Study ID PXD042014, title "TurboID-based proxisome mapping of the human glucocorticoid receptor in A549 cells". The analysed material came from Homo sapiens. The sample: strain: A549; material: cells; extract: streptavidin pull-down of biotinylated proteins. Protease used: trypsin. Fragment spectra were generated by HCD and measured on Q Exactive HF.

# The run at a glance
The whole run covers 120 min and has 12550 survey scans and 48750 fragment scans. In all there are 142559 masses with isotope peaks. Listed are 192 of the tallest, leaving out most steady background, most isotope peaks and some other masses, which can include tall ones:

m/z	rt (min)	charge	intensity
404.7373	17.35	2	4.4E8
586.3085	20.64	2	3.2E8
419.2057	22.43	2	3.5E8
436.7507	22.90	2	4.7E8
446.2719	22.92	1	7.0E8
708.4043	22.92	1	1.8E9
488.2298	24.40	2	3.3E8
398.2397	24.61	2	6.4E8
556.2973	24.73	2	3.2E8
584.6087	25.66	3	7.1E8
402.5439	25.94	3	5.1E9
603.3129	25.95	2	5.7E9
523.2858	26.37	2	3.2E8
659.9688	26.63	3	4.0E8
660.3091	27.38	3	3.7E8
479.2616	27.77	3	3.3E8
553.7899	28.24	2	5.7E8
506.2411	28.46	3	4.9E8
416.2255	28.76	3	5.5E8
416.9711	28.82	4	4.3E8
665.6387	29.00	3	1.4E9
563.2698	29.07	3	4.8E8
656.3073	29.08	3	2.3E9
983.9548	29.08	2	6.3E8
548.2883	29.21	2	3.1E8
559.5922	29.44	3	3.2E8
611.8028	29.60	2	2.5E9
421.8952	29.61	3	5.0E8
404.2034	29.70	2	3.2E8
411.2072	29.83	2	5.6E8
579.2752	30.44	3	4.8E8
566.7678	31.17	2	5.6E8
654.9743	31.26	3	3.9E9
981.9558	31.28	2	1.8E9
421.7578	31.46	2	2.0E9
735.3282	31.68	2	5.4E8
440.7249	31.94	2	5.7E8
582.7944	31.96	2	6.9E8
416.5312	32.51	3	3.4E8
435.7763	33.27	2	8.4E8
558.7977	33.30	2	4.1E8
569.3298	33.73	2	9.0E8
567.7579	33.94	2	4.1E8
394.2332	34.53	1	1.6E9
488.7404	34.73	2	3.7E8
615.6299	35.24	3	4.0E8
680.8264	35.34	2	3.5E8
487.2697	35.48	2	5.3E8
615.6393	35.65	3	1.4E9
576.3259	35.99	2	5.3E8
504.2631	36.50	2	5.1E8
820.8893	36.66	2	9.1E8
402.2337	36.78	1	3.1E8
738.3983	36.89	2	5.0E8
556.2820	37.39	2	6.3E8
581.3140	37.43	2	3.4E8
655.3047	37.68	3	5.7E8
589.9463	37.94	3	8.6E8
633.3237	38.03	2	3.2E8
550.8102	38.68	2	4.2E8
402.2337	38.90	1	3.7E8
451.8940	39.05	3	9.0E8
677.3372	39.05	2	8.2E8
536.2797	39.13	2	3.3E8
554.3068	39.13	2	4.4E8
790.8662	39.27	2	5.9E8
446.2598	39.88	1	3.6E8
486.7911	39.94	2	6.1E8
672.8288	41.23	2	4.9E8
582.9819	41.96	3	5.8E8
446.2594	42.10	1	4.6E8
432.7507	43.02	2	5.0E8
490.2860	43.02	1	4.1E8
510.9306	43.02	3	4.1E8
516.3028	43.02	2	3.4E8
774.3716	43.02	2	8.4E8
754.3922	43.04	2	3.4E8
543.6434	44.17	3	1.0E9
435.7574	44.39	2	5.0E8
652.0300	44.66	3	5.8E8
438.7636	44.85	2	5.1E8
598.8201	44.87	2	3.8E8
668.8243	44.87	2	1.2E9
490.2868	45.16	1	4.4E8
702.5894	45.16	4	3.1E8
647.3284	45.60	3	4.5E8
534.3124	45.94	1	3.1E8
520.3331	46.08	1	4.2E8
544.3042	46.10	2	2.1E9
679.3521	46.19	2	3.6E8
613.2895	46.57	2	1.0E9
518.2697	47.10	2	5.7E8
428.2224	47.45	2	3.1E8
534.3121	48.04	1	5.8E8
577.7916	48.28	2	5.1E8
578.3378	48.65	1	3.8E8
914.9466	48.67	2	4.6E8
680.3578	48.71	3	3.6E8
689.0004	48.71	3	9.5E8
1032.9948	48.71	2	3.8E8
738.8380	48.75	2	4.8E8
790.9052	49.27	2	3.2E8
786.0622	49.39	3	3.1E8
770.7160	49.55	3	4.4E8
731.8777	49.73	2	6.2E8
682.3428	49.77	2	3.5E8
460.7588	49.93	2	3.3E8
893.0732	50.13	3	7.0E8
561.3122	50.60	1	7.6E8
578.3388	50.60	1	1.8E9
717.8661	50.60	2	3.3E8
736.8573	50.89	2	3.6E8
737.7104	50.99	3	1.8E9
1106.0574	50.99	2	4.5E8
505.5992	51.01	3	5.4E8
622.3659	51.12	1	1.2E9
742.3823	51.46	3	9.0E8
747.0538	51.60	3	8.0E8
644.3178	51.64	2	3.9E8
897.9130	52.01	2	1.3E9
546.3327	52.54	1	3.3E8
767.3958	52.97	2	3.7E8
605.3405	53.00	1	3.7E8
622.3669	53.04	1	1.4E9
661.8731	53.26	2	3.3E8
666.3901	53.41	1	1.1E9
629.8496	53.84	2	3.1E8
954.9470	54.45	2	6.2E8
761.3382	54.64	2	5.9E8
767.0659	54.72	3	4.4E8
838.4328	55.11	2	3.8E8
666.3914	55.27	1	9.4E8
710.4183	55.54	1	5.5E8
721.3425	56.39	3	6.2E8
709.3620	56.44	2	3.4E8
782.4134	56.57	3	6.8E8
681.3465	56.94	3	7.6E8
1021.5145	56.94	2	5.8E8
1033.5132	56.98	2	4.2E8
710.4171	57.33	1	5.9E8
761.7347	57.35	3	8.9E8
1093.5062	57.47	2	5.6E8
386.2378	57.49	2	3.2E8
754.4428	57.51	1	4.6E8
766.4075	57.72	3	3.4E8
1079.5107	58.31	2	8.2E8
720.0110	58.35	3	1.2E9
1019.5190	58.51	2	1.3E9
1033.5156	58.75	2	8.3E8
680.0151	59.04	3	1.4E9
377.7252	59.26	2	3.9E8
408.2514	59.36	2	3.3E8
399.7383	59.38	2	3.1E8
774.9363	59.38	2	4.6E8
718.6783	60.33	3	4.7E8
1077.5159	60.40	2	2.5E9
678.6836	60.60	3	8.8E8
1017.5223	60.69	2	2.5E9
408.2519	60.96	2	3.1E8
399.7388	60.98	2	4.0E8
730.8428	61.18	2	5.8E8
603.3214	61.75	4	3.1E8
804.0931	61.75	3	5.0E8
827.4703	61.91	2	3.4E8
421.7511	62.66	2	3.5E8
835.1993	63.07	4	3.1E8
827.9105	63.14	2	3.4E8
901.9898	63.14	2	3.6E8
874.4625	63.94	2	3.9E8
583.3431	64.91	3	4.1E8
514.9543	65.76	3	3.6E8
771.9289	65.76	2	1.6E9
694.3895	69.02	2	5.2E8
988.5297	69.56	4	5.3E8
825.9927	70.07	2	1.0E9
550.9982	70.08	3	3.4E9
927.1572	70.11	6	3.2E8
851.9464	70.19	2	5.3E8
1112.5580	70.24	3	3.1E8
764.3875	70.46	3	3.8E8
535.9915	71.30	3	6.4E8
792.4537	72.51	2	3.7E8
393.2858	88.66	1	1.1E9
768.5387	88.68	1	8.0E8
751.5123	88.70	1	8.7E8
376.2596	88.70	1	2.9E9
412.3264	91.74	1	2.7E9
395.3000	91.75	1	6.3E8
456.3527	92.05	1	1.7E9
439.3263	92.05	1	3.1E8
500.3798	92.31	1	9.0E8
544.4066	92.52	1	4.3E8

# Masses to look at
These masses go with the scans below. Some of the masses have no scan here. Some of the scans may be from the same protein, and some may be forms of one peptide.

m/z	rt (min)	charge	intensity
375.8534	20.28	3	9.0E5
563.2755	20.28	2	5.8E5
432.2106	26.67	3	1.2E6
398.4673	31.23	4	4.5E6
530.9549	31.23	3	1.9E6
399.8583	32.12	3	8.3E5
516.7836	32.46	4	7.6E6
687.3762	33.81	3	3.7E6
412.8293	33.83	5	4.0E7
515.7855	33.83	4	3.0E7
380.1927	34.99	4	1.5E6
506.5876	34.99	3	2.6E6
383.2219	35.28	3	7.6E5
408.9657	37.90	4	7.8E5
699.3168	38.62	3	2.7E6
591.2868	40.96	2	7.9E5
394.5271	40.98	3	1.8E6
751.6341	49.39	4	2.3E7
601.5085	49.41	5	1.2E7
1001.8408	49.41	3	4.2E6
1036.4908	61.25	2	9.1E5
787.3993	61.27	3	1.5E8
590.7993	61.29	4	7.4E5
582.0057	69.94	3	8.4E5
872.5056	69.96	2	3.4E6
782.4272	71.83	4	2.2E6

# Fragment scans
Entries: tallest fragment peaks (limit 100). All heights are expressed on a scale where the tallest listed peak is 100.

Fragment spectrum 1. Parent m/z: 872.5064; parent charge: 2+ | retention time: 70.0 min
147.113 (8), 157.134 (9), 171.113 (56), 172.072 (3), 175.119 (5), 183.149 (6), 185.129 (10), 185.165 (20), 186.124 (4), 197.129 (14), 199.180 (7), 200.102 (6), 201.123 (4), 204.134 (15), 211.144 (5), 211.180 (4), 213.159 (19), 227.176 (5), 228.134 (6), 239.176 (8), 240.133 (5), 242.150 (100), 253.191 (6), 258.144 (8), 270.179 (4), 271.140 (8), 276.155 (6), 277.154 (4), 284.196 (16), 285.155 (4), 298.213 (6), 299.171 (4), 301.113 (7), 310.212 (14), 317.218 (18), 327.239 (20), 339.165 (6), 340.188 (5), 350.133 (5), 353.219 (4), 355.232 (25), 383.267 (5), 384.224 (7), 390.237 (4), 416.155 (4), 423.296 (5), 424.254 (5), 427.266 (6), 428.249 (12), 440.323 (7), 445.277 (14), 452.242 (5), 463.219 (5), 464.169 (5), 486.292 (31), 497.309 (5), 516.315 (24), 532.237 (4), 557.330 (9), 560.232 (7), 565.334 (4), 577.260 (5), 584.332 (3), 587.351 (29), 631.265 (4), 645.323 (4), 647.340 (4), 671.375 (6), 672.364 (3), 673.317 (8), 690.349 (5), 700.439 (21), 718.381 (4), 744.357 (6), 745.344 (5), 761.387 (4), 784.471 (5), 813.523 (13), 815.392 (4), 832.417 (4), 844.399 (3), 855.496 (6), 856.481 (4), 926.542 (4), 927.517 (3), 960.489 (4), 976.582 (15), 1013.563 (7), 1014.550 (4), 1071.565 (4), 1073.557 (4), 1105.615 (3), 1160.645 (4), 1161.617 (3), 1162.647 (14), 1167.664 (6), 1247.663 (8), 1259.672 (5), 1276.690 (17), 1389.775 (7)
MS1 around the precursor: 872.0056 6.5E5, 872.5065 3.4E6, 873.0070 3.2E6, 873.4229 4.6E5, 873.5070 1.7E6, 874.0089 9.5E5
First choice: GLALLNGEYLLAAQLGK
How sure: 0.99
Lower-ranked matches: nothing close
Peaks accounted for: y1 147.113; internal LA-CO 157.134; b2 171.113; internal NG 172.072; internal LA 185.129; y2-H2O 186.124; internal LL-CO 199.180; internal AQ 200.102; y2 204.134; internal LL 227.176; internal LN 228.134; b3 242.150; internal AAQ 271.140; internal YL 277.154; internal LNG 285.155; internal LAL 298.213; internal QLG 299.171; internal NGE 301.113; y3 317.218; a4 327.239; internal GEY 350.133; b4 355.232; internal LAAQ 384.224; internal YLL 390.237; y4-H2O 427.266; y4-NH3 428.249; y4 445.277; internal GEYL 463.219; y5 516.315; b6-NH3 565.334; y6 587.351; y7 700.439; y8 813.523; y9 976.582; y10 1105.615; y11 1162.647; y12-NH3 1259.672; y12 1276.690; y13 1389.775
Apparently also in the isolation window: LVLGLSFSAALNAPIEK, 2+, precursor 872.01. Ions: b2 213.159; y2 276.155; b4 383.267; y4 486.292; y5 557.330; y6 671.375; y8 855.496; y10 1013.563; y12 1247.663

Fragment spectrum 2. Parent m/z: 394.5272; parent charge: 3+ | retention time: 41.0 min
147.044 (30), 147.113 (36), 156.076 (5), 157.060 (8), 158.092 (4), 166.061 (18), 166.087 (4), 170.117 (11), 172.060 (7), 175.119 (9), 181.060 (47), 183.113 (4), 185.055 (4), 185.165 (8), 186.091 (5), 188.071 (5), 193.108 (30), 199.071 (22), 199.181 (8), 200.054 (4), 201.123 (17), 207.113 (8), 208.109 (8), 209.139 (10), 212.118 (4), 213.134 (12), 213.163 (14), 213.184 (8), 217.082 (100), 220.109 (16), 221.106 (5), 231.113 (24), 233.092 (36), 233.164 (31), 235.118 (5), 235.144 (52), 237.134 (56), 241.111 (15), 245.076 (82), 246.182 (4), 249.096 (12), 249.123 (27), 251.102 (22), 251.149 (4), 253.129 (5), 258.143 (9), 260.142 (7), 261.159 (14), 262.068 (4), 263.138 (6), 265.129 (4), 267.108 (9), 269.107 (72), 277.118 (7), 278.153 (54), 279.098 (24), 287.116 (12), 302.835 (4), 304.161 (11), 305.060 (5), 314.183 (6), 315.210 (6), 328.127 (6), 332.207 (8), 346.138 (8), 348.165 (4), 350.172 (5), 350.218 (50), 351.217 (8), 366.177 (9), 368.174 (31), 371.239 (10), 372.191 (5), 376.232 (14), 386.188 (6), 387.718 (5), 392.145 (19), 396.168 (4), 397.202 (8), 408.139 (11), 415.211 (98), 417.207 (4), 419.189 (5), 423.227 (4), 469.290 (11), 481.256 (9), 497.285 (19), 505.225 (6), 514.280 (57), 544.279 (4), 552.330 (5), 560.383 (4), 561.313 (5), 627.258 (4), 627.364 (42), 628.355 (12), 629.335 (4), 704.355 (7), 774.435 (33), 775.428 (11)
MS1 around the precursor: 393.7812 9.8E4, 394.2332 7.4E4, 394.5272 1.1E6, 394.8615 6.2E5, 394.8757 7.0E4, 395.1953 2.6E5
First choice: YDEFLVHMK
How sure: 0.99
Lower-ranked matches: nothing close
Peaks accounted for: y1 147.113; y3++ 208.109; a2 251.102; y2-H2O 260.142; y2 278.153; b2 279.098; y5++ 314.183; internal LVH 350.218; internal VHM 368.174; y6++ 387.718; internal DEF 392.145; y3-H2O 397.202; b3 408.139; y3 415.211; internal LVHM 481.256; internal FLVH 497.285; internal DEFL 505.225; y4 514.280; y5 627.364; y6 774.435

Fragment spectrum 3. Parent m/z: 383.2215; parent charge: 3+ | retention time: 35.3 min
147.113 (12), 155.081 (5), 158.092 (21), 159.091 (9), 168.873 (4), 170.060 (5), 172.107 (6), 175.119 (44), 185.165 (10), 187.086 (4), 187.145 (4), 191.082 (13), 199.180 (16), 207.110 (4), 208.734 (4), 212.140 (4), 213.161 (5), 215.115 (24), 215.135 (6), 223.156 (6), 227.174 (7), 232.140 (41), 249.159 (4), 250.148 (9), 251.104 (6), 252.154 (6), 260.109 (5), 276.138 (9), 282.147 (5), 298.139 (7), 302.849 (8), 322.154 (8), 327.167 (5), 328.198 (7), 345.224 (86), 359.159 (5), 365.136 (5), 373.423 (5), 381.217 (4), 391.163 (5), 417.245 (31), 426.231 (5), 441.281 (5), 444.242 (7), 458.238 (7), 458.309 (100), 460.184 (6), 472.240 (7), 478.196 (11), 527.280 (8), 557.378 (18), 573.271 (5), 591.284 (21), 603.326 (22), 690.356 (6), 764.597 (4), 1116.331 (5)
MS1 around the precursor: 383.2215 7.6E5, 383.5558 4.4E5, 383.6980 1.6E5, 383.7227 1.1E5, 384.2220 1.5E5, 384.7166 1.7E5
First choice: M(ox)KDSLVLLGR
How sure: 0.99
Lower-ranked matches: nothing close
Peaks accounted for: y1-NH3 158.092; y1 175.119; internal LV-CO 185.165; internal LL-CO 199.180; b2-CH4SO 212.140; internal LV 213.161; y2-NH3 215.115; internal LL 227.174; y2 232.140; b2 276.138; b3-CH4SO 327.167; y3-NH3 328.198; y3 345.224; b3 391.163; y4-NH3 441.281; internal KDSL 444.242; y4 458.309; b4-H2O 460.184; b4 478.196; b5-CH4SO 527.280; y5 557.378; b5-H2O 573.271; b5 591.284; b6 690.356

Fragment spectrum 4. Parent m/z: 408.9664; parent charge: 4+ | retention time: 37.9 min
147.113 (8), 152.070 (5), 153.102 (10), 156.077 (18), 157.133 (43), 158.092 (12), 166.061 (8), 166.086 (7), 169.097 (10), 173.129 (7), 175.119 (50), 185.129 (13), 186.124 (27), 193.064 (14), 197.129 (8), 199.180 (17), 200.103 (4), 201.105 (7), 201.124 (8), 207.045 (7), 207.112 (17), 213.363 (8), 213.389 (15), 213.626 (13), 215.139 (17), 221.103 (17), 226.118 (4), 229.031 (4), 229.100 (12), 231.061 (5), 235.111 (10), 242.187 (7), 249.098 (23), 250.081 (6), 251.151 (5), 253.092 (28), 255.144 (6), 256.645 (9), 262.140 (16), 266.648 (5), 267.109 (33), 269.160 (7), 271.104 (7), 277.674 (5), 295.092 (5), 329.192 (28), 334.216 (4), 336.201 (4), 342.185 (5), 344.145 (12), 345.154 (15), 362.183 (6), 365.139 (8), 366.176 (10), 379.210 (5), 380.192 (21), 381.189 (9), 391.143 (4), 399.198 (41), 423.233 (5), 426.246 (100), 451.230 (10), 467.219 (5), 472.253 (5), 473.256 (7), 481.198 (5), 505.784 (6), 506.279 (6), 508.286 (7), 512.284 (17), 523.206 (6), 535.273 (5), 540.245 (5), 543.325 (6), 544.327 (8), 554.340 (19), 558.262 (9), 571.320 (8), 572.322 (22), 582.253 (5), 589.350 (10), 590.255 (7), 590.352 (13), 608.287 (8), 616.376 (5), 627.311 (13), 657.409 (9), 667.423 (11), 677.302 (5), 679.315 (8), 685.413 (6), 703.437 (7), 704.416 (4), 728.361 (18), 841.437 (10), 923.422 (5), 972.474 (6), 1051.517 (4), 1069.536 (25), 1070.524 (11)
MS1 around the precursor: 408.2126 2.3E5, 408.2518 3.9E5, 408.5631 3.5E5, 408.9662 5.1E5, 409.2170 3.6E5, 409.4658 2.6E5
First choice: IALEHPMLTDIHDK
How sure: 0.99
Lower-ranked matches: nothing close
Peaks accounted for: y1 147.113; a2 157.133; b2 185.129; y3++ 200.103; y4++ 256.645; y2 262.140; internal PML 342.185; internal LEH-H2O 362.183; internal DIH 366.176; internal LEH 380.192; y3-H2O 381.189; y3 399.198; internal ALEH 451.230; y4 512.284; y9++ 535.273; internal PMLTD 558.262; y5 627.311; y6 728.361; y7 841.437; y8 972.474; y9-H2O 1051.517; y9 1069.536

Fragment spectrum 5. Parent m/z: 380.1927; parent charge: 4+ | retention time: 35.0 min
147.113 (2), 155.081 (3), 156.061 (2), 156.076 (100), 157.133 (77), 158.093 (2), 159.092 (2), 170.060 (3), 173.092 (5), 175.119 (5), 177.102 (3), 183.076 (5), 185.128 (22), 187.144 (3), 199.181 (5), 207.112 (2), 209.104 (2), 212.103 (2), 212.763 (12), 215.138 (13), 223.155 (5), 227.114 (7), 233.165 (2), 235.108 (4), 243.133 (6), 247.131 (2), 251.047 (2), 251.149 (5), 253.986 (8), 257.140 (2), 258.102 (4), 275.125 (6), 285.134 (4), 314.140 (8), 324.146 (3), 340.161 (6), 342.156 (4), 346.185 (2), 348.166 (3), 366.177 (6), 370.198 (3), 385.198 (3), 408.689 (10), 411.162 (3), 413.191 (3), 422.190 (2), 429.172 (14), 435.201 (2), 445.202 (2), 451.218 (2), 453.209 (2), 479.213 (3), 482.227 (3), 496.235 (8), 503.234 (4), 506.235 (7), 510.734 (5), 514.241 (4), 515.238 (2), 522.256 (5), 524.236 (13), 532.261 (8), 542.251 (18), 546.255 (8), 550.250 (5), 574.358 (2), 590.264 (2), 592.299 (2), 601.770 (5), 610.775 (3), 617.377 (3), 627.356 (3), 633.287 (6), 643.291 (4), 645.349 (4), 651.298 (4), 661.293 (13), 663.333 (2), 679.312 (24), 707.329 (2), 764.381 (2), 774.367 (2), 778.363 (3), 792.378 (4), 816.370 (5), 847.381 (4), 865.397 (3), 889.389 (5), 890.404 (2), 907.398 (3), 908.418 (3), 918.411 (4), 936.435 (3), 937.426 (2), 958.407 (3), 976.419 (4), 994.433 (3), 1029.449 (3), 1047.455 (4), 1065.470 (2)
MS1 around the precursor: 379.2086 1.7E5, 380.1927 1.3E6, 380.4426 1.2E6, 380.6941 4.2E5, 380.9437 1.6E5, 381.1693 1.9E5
First choice: LAIEAGFHHIDSAH
How sure: 0.99
Lower-ranked matches: nothing close
Peaks accounted for: y1 156.076; a2 157.133; b2 185.128; y2-H2O 209.104; internal IE-CO 215.138; internal HI-CO 223.155; y2 227.114; internal IE 243.133; internal HH-CO 247.131; internal HI 251.149; internal FH-CO 257.140; internal HH 275.125; internal FH 285.134; y3 314.140; y6++ 340.161; internal GFH 342.156; internal HID 366.177; y7++ 408.689; y4-H2O 411.162; internal AGFH 413.191; internal FHH 422.190; y4 429.172; internal HIDS 453.209; internal GFHH 479.213; y8++ 482.227; internal HHID 503.234; y9++ 510.734; y5 542.251; y10++ 546.255; y11-H2O++ 601.770; y11++ 610.775; y6 679.312; y7 816.370

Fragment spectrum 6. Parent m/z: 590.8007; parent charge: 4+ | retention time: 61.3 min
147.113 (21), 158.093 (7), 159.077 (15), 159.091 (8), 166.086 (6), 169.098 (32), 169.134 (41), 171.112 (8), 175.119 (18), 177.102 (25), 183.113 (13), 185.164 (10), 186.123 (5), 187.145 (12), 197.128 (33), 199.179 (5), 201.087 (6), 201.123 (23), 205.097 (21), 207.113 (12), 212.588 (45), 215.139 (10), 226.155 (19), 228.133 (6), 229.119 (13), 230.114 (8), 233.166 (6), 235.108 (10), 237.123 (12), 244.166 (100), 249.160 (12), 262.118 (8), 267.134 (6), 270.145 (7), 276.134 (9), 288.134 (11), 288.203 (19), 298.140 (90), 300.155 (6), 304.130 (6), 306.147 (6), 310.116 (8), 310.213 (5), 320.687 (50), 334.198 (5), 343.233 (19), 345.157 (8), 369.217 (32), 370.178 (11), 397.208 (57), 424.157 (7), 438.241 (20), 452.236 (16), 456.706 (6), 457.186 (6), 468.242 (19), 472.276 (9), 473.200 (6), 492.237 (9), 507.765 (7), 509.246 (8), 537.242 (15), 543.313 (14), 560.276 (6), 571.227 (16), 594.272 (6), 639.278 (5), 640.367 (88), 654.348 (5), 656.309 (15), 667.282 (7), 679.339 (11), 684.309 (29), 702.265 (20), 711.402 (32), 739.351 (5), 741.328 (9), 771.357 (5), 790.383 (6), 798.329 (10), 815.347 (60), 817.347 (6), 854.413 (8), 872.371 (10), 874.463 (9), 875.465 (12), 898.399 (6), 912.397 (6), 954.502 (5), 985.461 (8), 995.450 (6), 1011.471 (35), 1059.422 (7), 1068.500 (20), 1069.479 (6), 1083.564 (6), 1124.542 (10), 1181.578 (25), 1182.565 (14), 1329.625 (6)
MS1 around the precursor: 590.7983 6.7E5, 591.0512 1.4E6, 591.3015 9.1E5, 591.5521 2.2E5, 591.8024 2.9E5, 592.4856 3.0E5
First choice: LNDGHFMPVLGFGTYAPAEVPK
How sure: 0.99
Lower-ranked matches: nothing close
Peaks accounted for: y1 147.113; y2-H2O 226.155; b2 228.133; y2 244.166; internal GFG 262.118; internal FGT-H2O 288.134; internal PAE 298.140; internal AEV 300.155; internal FGT 306.147; internal DGH 310.116; internal PVL 310.213; y6++ 320.687; y3 343.233; internal PAEV 397.208; internal NDGH 424.157; b8++ 456.706; y4 472.276; internal GHFM 473.200; y10-H2O++ 507.765; a5 509.246; b5 537.242; y5 543.313; y6 640.367; b12-NH3++ 656.309; b6-NH3 667.282; b6 684.309; y7 711.402; b7-NH3 798.329; b7 815.347; y8 874.463; b8 912.397; b9 1011.471; b10 1124.542; b11 1181.578

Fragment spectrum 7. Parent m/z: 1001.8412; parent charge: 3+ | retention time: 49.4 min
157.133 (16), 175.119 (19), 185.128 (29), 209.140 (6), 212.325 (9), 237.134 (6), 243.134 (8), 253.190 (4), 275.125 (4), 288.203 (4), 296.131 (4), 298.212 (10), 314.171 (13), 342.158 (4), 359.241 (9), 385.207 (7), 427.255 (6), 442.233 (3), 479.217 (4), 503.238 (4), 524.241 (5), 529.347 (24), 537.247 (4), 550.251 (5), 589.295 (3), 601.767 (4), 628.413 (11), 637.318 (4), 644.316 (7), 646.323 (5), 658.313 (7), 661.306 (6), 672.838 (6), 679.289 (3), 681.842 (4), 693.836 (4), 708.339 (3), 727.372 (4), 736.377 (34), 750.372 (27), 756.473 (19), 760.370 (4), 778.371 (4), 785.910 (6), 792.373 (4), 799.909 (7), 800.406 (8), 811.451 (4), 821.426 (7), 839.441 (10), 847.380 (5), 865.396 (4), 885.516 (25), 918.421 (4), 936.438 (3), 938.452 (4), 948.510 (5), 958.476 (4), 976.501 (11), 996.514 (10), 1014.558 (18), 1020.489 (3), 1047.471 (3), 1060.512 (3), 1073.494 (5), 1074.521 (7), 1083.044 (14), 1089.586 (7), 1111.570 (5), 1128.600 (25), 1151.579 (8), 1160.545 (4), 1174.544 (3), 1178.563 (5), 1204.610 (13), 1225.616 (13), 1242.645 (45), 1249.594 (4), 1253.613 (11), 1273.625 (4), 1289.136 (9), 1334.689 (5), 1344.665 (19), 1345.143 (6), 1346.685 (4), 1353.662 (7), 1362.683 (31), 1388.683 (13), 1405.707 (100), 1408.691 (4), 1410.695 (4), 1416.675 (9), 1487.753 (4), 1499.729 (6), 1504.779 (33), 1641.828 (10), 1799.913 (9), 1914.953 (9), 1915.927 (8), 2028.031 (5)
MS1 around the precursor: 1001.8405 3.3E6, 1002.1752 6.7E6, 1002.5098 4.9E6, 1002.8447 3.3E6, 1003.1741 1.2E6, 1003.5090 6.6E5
Relative to scan 5, the neutral mass is about 1485.76 Da heavier. Recurring here: that scan's b2. Shifted by that mass, divided by the ion's charge: scan 5's y1 to 1641.828 (y14 here), y3 to 1799.913 (y16 here), y5 to 2028.031 (y18 here), y6++ to 1083.044 (y19++ here), y7++ to 1151.579 (y20++ here).
First choice: LAIEAGFHHIDSAHVYNNEEQVGLAIR
How sure: 0.99
Lower-ranked matches: nothing close
Peaks accounted for: a2 157.133; y1 175.119; b2 185.128; internal HV-CO 209.140; internal HV 237.134; internal IE 243.134; internal HH 275.125; y2 288.203; b3 298.212; internal AIE 314.171; internal GFH 342.158; y3 359.241; internal AIEA 385.207; b4 427.255; internal GFHH 479.217; internal HHID 503.238; y5 529.347; y6 628.413; b12-H2O++ 637.318; b12++ 646.323; b13-H2O++ 672.838; b13++ 681.842; b14++ 750.372; y7 756.473; b15++ 799.909; b15++ isotope 800.406; a8 811.451; y14++ 821.426; b8 839.441; y8 885.516; b17++ 938.452; a9 948.510; b9 976.501; y9 1014.558; y19-NH3++ 1074.521; y19++ 1083.044; b10 1089.586; y10-NH3 1111.570; y10 1128.600; y20++ 1151.579; b11 1204.610; y11-NH3 1225.616; y11 1242.645; y22++ 1253.613; b12-H2O 1273.625; y23++ 1289.136; a13 1334.689; b13-H2O 1344.665; y24-NH3++ 1345.143; y24++ 1353.662; b13 1362.683; y12-NH3 1388.683; y12 1405.707; y13-NH3 1487.753; b14 1499.729; y13 1504.779; y14 1641.828; y16 1799.913; y18 2028.031

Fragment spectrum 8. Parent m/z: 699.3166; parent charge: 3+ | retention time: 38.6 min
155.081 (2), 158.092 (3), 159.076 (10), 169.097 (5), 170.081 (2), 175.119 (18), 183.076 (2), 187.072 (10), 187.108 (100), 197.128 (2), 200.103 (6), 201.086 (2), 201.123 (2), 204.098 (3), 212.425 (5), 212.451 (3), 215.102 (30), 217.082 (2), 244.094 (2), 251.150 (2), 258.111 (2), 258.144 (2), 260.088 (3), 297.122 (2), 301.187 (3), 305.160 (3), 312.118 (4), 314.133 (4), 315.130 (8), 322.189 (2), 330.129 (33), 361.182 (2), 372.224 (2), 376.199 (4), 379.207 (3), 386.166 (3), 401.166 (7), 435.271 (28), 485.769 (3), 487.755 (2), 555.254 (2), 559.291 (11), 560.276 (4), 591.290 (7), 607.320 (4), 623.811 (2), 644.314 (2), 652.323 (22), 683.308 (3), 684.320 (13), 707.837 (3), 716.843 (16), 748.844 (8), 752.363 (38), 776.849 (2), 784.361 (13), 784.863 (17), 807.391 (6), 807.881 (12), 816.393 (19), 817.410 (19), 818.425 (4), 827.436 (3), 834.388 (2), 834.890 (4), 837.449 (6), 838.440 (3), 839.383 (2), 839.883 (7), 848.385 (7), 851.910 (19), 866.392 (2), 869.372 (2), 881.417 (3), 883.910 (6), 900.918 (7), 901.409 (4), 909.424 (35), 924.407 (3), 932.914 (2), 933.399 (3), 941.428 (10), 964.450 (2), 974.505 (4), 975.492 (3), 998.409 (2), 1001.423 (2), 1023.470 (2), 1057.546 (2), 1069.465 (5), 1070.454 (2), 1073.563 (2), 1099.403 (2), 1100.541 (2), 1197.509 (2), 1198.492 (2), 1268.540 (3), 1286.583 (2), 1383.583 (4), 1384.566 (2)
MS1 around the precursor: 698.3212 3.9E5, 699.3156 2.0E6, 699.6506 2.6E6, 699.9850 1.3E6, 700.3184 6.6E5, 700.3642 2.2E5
First choice: DVDAQAEGEGSRPSM(ox)DLFR
How sure: 0.98
Lower-ranked matches: nothing close
Peaks accounted for: y1-NH3 158.092; internal DA-CO 159.076; y1 175.119; internal AE-H2O 183.076; internal DA 187.072; a2 187.108; internal AQ 200.103; internal AE 201.086; b2 215.102; internal GEG 244.094; y2-NH3 305.160; b3-H2O 312.118; internal DAQ 315.130; y2 322.189; b3 330.129; internal DAQA 386.166; b4 401.166; y3 435.271; y10-CH4SO++ 559.291; y10++ 591.290; y12-CH4SO++ 652.323; y12++ 684.320; y13-CH4SO++ 716.843; y13++ 748.844; y6 784.361; y15-CH4SO++ 816.393; y15-H2O++ 839.383; y15-NH3++ 839.883; y15++ 848.385; y16-CH4SO++ 851.910; y7 881.417; y16++ 883.910; y17-CH4SO++ 909.424; y17-NH3++ 932.914; y17++ 941.428; b12-H2O 1197.509; b12-NH3 1198.492

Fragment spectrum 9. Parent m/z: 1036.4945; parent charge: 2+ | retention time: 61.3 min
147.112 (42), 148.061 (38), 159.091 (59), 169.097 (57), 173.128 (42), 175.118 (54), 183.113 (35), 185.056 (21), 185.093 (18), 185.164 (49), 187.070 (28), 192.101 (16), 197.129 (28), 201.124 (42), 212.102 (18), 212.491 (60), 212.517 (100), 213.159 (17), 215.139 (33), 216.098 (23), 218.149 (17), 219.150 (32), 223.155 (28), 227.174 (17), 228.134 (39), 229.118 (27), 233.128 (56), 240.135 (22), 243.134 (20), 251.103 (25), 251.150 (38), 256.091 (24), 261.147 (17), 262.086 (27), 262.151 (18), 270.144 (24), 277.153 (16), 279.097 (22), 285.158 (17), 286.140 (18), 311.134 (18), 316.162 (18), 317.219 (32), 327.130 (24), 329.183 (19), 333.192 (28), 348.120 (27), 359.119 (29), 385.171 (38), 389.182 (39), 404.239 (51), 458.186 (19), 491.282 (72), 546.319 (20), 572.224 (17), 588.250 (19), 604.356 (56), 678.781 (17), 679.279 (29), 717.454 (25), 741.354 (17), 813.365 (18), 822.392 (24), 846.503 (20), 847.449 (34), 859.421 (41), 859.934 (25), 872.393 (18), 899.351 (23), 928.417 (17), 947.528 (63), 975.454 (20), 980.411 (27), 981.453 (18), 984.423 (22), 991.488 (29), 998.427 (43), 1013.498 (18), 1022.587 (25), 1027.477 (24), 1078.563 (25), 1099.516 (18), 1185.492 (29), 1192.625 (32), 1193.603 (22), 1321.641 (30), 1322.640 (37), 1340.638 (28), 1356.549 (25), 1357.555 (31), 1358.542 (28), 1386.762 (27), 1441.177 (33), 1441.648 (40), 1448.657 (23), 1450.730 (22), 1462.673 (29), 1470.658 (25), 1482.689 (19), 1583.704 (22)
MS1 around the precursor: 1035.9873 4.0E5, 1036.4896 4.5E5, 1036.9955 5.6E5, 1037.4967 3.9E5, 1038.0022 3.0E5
First choice: VFGGM(ox)NEENMTELLSSGLK
How sure: 0.90
Lower-ranked matches: nothing close
Peaks accounted for: y1 147.112; a2 219.150; y3 317.219; y5 491.282; y6 604.356; y7 717.454; y8 846.503; y9 947.528; parent-H2O++ 1027.477; y10 1078.563; y11 1192.625; y12 1321.641; y12 isotope 1322.640; y13 1450.730

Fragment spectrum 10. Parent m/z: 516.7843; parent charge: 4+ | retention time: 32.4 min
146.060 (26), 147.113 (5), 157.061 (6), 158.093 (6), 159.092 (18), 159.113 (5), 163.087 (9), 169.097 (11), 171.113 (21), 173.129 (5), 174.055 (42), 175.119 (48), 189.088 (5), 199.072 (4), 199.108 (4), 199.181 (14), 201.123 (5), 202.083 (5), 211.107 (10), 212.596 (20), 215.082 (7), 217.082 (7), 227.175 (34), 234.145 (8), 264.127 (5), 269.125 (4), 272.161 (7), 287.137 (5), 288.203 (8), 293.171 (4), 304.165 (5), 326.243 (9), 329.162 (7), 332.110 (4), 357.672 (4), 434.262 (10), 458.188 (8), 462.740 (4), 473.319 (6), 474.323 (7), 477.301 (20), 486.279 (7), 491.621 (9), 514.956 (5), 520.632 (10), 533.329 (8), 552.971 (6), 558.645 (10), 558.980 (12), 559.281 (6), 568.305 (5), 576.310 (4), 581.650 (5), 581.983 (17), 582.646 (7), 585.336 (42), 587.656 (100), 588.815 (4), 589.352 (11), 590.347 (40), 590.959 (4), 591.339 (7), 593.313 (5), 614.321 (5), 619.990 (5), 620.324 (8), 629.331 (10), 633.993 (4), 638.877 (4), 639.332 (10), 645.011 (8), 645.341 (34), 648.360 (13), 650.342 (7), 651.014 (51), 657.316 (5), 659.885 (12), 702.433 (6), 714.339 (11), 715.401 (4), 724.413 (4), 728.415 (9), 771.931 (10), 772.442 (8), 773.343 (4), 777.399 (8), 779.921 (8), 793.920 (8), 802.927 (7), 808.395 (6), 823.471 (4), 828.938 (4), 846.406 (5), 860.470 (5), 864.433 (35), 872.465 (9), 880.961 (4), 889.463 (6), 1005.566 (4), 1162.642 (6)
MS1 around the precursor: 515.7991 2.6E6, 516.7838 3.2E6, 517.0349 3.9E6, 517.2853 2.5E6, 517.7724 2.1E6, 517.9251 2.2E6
First choice: LW(kyn)SNSHRPELVRPALER
How sure: 0.80
Lower-ranked matches: nothing close
Peaks accounted for: y1-NH3 158.093; W immonium 159.092; y1 175.119; y2-NH3 287.137; y5++ 293.171; b2 304.165; y8++ 477.301; y12+++ 491.621; y13+++ 520.632; y14+++ 558.645; y14+++ isotope 558.980; y5-NH3 568.305; y5 585.336; b15+++ 587.656; y10++ 590.347; y16+++ 651.014; y11-NH3++ 659.885; y6-NH3 724.413; y12-NH3++ 728.415; y13-NH3++ 771.931; b13-H2O++ 779.921; y7-NH3 823.471; b15-NH3++ 872.465

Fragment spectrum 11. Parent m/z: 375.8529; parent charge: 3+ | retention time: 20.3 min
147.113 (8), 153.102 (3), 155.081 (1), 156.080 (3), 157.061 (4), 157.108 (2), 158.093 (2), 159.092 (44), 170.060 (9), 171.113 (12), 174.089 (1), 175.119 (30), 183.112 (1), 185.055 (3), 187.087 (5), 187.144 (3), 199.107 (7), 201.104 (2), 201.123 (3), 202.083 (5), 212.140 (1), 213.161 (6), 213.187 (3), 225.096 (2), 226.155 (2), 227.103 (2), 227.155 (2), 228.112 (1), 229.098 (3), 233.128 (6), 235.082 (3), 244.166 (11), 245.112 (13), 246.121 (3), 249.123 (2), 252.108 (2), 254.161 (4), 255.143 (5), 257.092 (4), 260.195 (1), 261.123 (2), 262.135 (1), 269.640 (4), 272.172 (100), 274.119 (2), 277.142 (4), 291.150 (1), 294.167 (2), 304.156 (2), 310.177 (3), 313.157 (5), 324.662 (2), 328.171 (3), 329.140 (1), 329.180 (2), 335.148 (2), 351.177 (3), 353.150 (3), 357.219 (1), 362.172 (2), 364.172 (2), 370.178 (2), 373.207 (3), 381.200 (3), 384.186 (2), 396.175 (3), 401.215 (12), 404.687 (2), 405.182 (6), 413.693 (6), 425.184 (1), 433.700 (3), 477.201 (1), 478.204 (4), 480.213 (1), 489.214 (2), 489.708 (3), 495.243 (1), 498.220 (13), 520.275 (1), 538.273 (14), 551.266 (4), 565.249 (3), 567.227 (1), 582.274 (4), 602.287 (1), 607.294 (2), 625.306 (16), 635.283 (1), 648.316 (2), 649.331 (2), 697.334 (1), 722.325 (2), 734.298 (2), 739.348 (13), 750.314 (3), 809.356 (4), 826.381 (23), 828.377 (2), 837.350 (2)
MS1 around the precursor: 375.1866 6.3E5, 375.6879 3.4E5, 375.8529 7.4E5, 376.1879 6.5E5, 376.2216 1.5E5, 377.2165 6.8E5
First choice: LWSNSHRPE
How sure: 0.99
Lower-ranked matches: nothing close
Peaks accounted for: W immonium 159.092; internal SN-CO 174.089; internal SN 202.083; internal SH 225.096; y2-H2O 227.103; y2 245.112; internal RP 254.161; y4++ 269.640; internal WS 274.119; internal HR 294.167; y5++ 313.157; y6++ 370.178; internal SHR 381.200; y3-NH3 384.186; y3 401.215; y7-H2O++ 404.687; y7-NH3++ 405.182; y7++ 413.693; internal NSHR 495.243; y8-NH3++ 498.220; y4 538.273; y5-H2O 607.294; y5 625.306; y6-NH3 722.325; y6 739.348; y7-NH3 809.356; y7 826.381

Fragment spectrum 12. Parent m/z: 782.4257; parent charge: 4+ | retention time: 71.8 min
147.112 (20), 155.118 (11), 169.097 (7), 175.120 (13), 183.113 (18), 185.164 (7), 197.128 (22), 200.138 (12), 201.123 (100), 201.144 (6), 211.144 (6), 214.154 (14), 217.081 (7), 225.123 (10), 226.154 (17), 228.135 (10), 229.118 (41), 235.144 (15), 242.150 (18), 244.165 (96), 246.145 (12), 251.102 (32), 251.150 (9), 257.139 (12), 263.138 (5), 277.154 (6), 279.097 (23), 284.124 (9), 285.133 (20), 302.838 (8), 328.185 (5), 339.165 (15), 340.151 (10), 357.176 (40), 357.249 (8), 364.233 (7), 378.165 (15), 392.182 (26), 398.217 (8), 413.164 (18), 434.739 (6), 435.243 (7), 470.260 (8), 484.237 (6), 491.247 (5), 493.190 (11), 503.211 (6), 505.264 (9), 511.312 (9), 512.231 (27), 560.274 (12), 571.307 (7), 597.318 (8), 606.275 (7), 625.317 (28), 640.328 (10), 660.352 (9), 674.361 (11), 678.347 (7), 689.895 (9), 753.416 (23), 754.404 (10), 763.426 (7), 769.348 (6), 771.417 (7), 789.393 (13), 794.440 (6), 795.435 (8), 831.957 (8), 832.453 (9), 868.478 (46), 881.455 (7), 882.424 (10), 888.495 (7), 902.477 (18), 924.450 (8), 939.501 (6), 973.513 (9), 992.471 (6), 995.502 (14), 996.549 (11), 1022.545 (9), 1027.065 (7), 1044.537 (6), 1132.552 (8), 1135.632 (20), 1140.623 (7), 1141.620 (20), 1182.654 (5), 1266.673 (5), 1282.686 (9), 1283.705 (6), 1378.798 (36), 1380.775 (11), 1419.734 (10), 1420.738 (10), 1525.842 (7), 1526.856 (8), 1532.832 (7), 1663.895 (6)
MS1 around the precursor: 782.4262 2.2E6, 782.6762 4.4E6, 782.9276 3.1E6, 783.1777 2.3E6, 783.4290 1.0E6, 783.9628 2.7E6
First choice: N(deam)LQLDYVDLYLIHFPVSVKPGEEVIPK
How sure: 0.90
Lower-ranked matches: nothing close
Peaks accounted for: y1 147.112; a2 201.123; y2-H2O 226.154; b2 229.118; y2 244.165; internal PGE 284.124; internal VDL 328.185; b3-H2O 339.165; b3-NH3 340.151; b3 357.176; y3 357.249; internal LIH 364.233; internal DYV 378.165; internal LDY 392.182; internal IHF 398.217; internal PGEE 413.164; y8++ 434.739; b4 470.260; internal LDYV 491.247; internal DYVD 493.190; internal DLYL 505.264; internal PGEEV 512.231; internal PGEEVI 625.317; y13++ 689.895; y7-H2O 753.416; y7-NH3 754.404; y14++ 763.426; y7 771.417; y15++ 831.957; y15++ isotope 832.453; y8 868.478; y16++ 888.495; y9 996.549; y20++ 1140.623; y11 1182.654; y13 1378.798; y14 1525.842; y14 isotope 1526.856

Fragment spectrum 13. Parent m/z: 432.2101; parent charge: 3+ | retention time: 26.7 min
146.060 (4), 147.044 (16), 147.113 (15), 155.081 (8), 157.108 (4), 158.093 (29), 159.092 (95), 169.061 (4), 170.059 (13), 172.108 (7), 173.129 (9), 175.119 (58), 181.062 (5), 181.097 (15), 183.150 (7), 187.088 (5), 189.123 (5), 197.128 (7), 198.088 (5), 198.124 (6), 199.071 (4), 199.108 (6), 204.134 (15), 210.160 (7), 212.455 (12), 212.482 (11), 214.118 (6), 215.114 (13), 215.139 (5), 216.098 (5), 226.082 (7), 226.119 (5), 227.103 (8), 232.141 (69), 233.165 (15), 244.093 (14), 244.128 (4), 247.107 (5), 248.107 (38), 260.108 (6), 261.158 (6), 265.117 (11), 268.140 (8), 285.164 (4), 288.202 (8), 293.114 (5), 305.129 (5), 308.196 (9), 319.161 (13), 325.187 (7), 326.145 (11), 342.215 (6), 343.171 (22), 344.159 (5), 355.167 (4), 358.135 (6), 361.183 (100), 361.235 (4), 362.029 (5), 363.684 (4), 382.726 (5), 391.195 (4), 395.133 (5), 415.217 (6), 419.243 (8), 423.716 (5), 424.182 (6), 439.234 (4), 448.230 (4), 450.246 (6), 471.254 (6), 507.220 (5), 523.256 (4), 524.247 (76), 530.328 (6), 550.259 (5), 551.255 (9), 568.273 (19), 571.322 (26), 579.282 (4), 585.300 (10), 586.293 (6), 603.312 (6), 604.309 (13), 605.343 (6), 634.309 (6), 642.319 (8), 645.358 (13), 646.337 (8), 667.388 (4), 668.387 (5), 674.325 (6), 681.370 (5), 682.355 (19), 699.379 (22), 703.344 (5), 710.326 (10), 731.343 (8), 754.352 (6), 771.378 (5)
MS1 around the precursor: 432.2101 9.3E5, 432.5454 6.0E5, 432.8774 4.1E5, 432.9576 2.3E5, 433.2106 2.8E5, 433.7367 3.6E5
First choice: KVNENWYEGR
How sure: 0.99
Lower-ranked matches: nothing close
Peaks accounted for: y1-H2O 157.108; y1-NH3 158.093; W immonium 159.092; y1 175.119; y3++ 181.097; b2-H2O 210.160; internal VN 214.118; y2-NH3 215.114; internal NE-CO 216.098; internal NE-H2O 226.082; y2 232.141; internal NE 244.093; internal YE-CO 265.117; internal YE 293.114; b3-NH3 325.187; b3 342.215; y3-H2O 343.171; y3-NH3 344.159; internal NEN 358.135; y3 361.183; b4 471.254; y4-NH3 507.220; y4 524.247; b5-NH3 568.273; b5 585.300; y5 710.326; b6-NH3 754.352; b6 771.378
Apparently also in the isolation window: YQRPEGL, 2+, precursor 431.73. Ions: y2 189.123; y4 415.217; b3 448.230; y5 571.322; b5 674.325; y6 699.379; b6 731.343

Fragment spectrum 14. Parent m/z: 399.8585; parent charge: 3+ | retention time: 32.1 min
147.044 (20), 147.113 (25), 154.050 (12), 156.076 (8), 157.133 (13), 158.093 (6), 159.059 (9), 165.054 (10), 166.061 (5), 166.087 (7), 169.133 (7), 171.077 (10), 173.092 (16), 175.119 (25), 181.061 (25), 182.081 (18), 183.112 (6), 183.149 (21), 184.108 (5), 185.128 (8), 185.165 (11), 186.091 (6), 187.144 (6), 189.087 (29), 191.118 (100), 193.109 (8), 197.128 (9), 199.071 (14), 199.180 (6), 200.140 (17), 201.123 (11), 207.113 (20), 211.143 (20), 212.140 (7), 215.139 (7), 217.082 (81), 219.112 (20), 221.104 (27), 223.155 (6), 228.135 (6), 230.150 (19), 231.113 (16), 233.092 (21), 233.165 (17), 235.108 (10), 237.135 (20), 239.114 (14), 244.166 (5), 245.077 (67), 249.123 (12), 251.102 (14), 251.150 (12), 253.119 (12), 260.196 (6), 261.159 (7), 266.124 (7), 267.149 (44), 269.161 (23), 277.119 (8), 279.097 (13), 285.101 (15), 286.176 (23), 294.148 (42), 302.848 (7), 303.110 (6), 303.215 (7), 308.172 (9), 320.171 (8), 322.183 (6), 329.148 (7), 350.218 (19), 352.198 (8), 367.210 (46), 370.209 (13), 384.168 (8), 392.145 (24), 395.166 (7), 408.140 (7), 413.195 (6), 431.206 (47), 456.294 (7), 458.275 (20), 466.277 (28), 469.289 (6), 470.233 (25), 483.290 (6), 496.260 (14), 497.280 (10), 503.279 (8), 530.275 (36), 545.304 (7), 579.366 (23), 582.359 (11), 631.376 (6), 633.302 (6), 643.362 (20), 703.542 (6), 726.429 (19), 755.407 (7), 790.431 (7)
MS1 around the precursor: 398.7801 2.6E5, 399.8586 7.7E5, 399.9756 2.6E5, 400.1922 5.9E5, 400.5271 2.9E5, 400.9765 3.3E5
Compared with scan 2, the neutral mass is about 15.99 Da heavier. Shared peaks include scan 2's b2, b3 and y1. Moved by the same mass, divided by the ion's charge: that scan's y2 to 294.148, y3 to 431.206, y4 to 530.275, y5 to 643.362, y5++ to 322.183.
First choice: YDEFLVHM(ox)K
How sure: 0.90
Lower-ranked matches: nothing close
Peaks accounted for: y1 147.113; y2-CH4SO 230.150; a2 251.102; y2-NH3 277.119; b2 279.097; y2 294.148; y5++ 322.183; y3-CH4SO 367.210; b3 408.140; y3-H2O 413.195; y3 431.206; y4-CH4SO 466.277; y4 530.275; y5 643.362; y6-CH4SO 726.429; y6 790.431

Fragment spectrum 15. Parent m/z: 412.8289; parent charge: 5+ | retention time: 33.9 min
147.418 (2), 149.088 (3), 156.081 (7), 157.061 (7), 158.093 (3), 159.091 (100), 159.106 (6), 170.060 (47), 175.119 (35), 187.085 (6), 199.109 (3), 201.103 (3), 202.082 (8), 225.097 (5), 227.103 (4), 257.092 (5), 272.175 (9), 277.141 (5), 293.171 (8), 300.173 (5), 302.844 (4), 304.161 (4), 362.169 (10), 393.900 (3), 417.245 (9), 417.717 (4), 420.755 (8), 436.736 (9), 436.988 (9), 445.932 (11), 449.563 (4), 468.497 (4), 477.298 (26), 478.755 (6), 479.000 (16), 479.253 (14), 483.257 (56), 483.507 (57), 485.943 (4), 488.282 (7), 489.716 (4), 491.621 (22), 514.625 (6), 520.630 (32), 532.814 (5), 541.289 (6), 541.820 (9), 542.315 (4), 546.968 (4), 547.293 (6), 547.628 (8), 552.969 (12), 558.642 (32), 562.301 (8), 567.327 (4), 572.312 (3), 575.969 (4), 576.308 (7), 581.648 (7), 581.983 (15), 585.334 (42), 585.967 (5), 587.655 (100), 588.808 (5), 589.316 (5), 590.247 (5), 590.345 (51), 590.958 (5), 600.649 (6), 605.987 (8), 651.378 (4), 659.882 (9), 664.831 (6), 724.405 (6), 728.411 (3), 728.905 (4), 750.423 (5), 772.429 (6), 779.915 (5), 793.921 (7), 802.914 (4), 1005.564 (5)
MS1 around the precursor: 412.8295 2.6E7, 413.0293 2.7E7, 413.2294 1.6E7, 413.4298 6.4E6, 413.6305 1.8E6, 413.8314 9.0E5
First choice: LWSNSHRPELVRPALER
How sure: 0.99
Lower-ranked matches: nothing close
Peaks accounted for: y1-NH3 158.093; W immonium 159.091; y1 175.119; internal PE-CO 199.109; internal SN 202.082; internal SH 225.097; internal PE 227.103; a2 272.175; y5++ 293.171; b2 300.173; y2 304.161; y10+++ 393.900; y3 417.245; y7++ 420.755; y11+++ 445.932; y8++ 477.298; y4 488.282; y12+++ 491.621; y13+++ 520.630; y9-H2O++ 532.814; y9++ 541.820; y14+++ 558.642; y5-H2O 567.327; y5 585.334; y15+++ 587.655; y10++ 590.345; y11-NH3++ 659.882; y6-NH3 724.405; y12-NH3++ 728.411

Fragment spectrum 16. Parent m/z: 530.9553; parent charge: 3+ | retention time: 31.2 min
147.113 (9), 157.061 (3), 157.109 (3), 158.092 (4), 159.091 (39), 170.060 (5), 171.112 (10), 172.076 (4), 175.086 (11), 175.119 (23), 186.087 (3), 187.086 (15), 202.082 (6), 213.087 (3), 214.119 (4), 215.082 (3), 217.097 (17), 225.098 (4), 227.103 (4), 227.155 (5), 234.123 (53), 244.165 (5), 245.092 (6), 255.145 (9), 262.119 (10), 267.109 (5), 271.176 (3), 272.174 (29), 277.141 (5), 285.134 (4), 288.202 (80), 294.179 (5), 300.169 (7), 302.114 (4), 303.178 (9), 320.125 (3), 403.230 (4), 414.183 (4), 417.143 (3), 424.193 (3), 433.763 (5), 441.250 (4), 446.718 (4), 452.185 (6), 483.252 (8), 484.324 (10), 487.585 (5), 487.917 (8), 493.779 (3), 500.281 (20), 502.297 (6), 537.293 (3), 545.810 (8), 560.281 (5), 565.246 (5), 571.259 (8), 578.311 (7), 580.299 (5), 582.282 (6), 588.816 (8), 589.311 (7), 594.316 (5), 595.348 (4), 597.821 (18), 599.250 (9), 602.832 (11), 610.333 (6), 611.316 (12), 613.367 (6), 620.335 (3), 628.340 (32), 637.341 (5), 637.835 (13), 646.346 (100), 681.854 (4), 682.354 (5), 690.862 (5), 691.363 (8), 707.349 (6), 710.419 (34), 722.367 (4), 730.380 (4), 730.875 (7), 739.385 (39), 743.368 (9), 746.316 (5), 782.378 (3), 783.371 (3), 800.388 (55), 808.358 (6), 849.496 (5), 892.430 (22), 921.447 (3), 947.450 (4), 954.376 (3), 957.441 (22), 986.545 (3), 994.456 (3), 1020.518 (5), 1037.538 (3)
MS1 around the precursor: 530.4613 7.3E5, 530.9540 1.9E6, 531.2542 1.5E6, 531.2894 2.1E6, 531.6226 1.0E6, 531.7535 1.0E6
Compared with scan 11, the neutral mass is about 465.31 Da heavier. Shifted by that mass, divided by the ion's charge: scan 11's y2 to 710.419 (y6 here), y4++ to 502.297 (y8++ here), y5++ to 545.810 (y9++ here), y6++ to 602.832 (y10++ here), y7++ to 646.346 (y11++ here).
First choice: LWSNSHRPELVRP
How sure: 0.99
Lower-ranked matches: nothing close
Peaks accounted for: W immonium 159.091; y2-NH3 255.145; y2 272.174; b2 300.169; y7++ 433.763; y4 484.324; y8-NH3++ 493.779; y8++ 502.297; y9-NH3++ 537.293; y9++ 545.810; y10-NH3++ 594.316; y10++ 602.832; y5 613.367; y11-H2O++ 637.341; y11-NH3++ 637.835; y11++ 646.346; y6 710.419; y12-H2O++ 730.380; y12-NH3++ 730.875; y12++ 739.385; y7-NH3 849.496; y8-NH3 986.545

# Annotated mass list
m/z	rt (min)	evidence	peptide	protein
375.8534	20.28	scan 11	LWSNSHRPE	AKR1C2
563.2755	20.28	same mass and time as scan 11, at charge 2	LWSNSHRPE	AKR1C2
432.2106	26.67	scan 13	KVNENWYEGR	SORBS3
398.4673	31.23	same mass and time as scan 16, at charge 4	LWSNSHRPELVRP	AKR1C2
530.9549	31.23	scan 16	LWSNSHRPELVRP	AKR1C2
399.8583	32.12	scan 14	YDEFLVHM(ox)K	GPATCH1
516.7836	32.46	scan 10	LW(kyn)SNSHRPELVRPALER (uncertain)	AKR1C2, if the peptide is right
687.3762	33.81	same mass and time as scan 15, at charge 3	LWSNSHRPELVRPALER	AKR1C2
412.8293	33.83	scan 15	LWSNSHRPELVRPALER	AKR1C2
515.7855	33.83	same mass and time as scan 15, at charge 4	LWSNSHRPELVRPALER	AKR1C2
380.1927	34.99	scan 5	LAIEAGFHHIDSAH	AKR1C2
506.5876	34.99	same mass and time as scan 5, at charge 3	LAIEAGFHHIDSAH	AKR1C2
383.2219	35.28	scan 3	M(ox)KDSLVLLGR	CIAO1
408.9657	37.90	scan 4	IALEHPMLTDIHDK	MKLN1
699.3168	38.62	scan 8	DVDAQAEGEGSRPSM(ox)DLFR	GPATCH1
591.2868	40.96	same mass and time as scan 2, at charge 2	YDEFLVHMK	GPATCH1
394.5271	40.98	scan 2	YDEFLVHMK	GPATCH1
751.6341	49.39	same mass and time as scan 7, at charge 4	LAIEAGFHHIDSAHVYNNEEQVGLAIR	AKR1C2
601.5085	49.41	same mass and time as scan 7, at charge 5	LAIEAGFHHIDSAHVYNNEEQVGLAIR	AKR1C2
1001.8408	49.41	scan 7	LAIEAGFHHIDSAHVYNNEEQVGLAIR	AKR1C2
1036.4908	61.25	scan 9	VFGGM(ox)NEENMTELLSSGLK	MKLN1
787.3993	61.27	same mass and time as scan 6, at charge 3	LNDGHFMPVLGFGTYAPAEVPK	AKR1C2 (or a close relative)
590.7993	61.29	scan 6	LNDGHFMPVLGFGTYAPAEVPK	AKR1C2 (or a close relative)
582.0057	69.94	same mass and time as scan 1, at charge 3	GLALLNGEYLLAAQLGK	WDR18
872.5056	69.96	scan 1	GLALLNGEYLLAAQLGK	WDR18
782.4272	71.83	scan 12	N(deam)LQLDYVDLYLIHFPVSVKPGEEVIPK	AKR1C2 (or a close relative)

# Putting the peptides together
- Scans 2, 8 and 14: 2 peptides of G patch domain-containing protein 1 (GPATCH1, Q9BRR8). These scans cover residues 516-524 and 737-755 of its 931 residues.
- Scans 4 and 9: 2 peptides of Muskelin (MKLN1, Q9UL63). These scans cover residues 89-107 and 202-215 of its 735 residues.
- Scans 5, 6, 7, 11, 12, 15 and 16: 7 peptides of Aldo-keto reductase family 1 member C2 (AKR1C2, P52895). These scans cover residues 10-31, 40-66, 85-101 and 105-131 of its 323 residues. 2 of the peptides could also come from a close relative. Scan 10 may belong here too.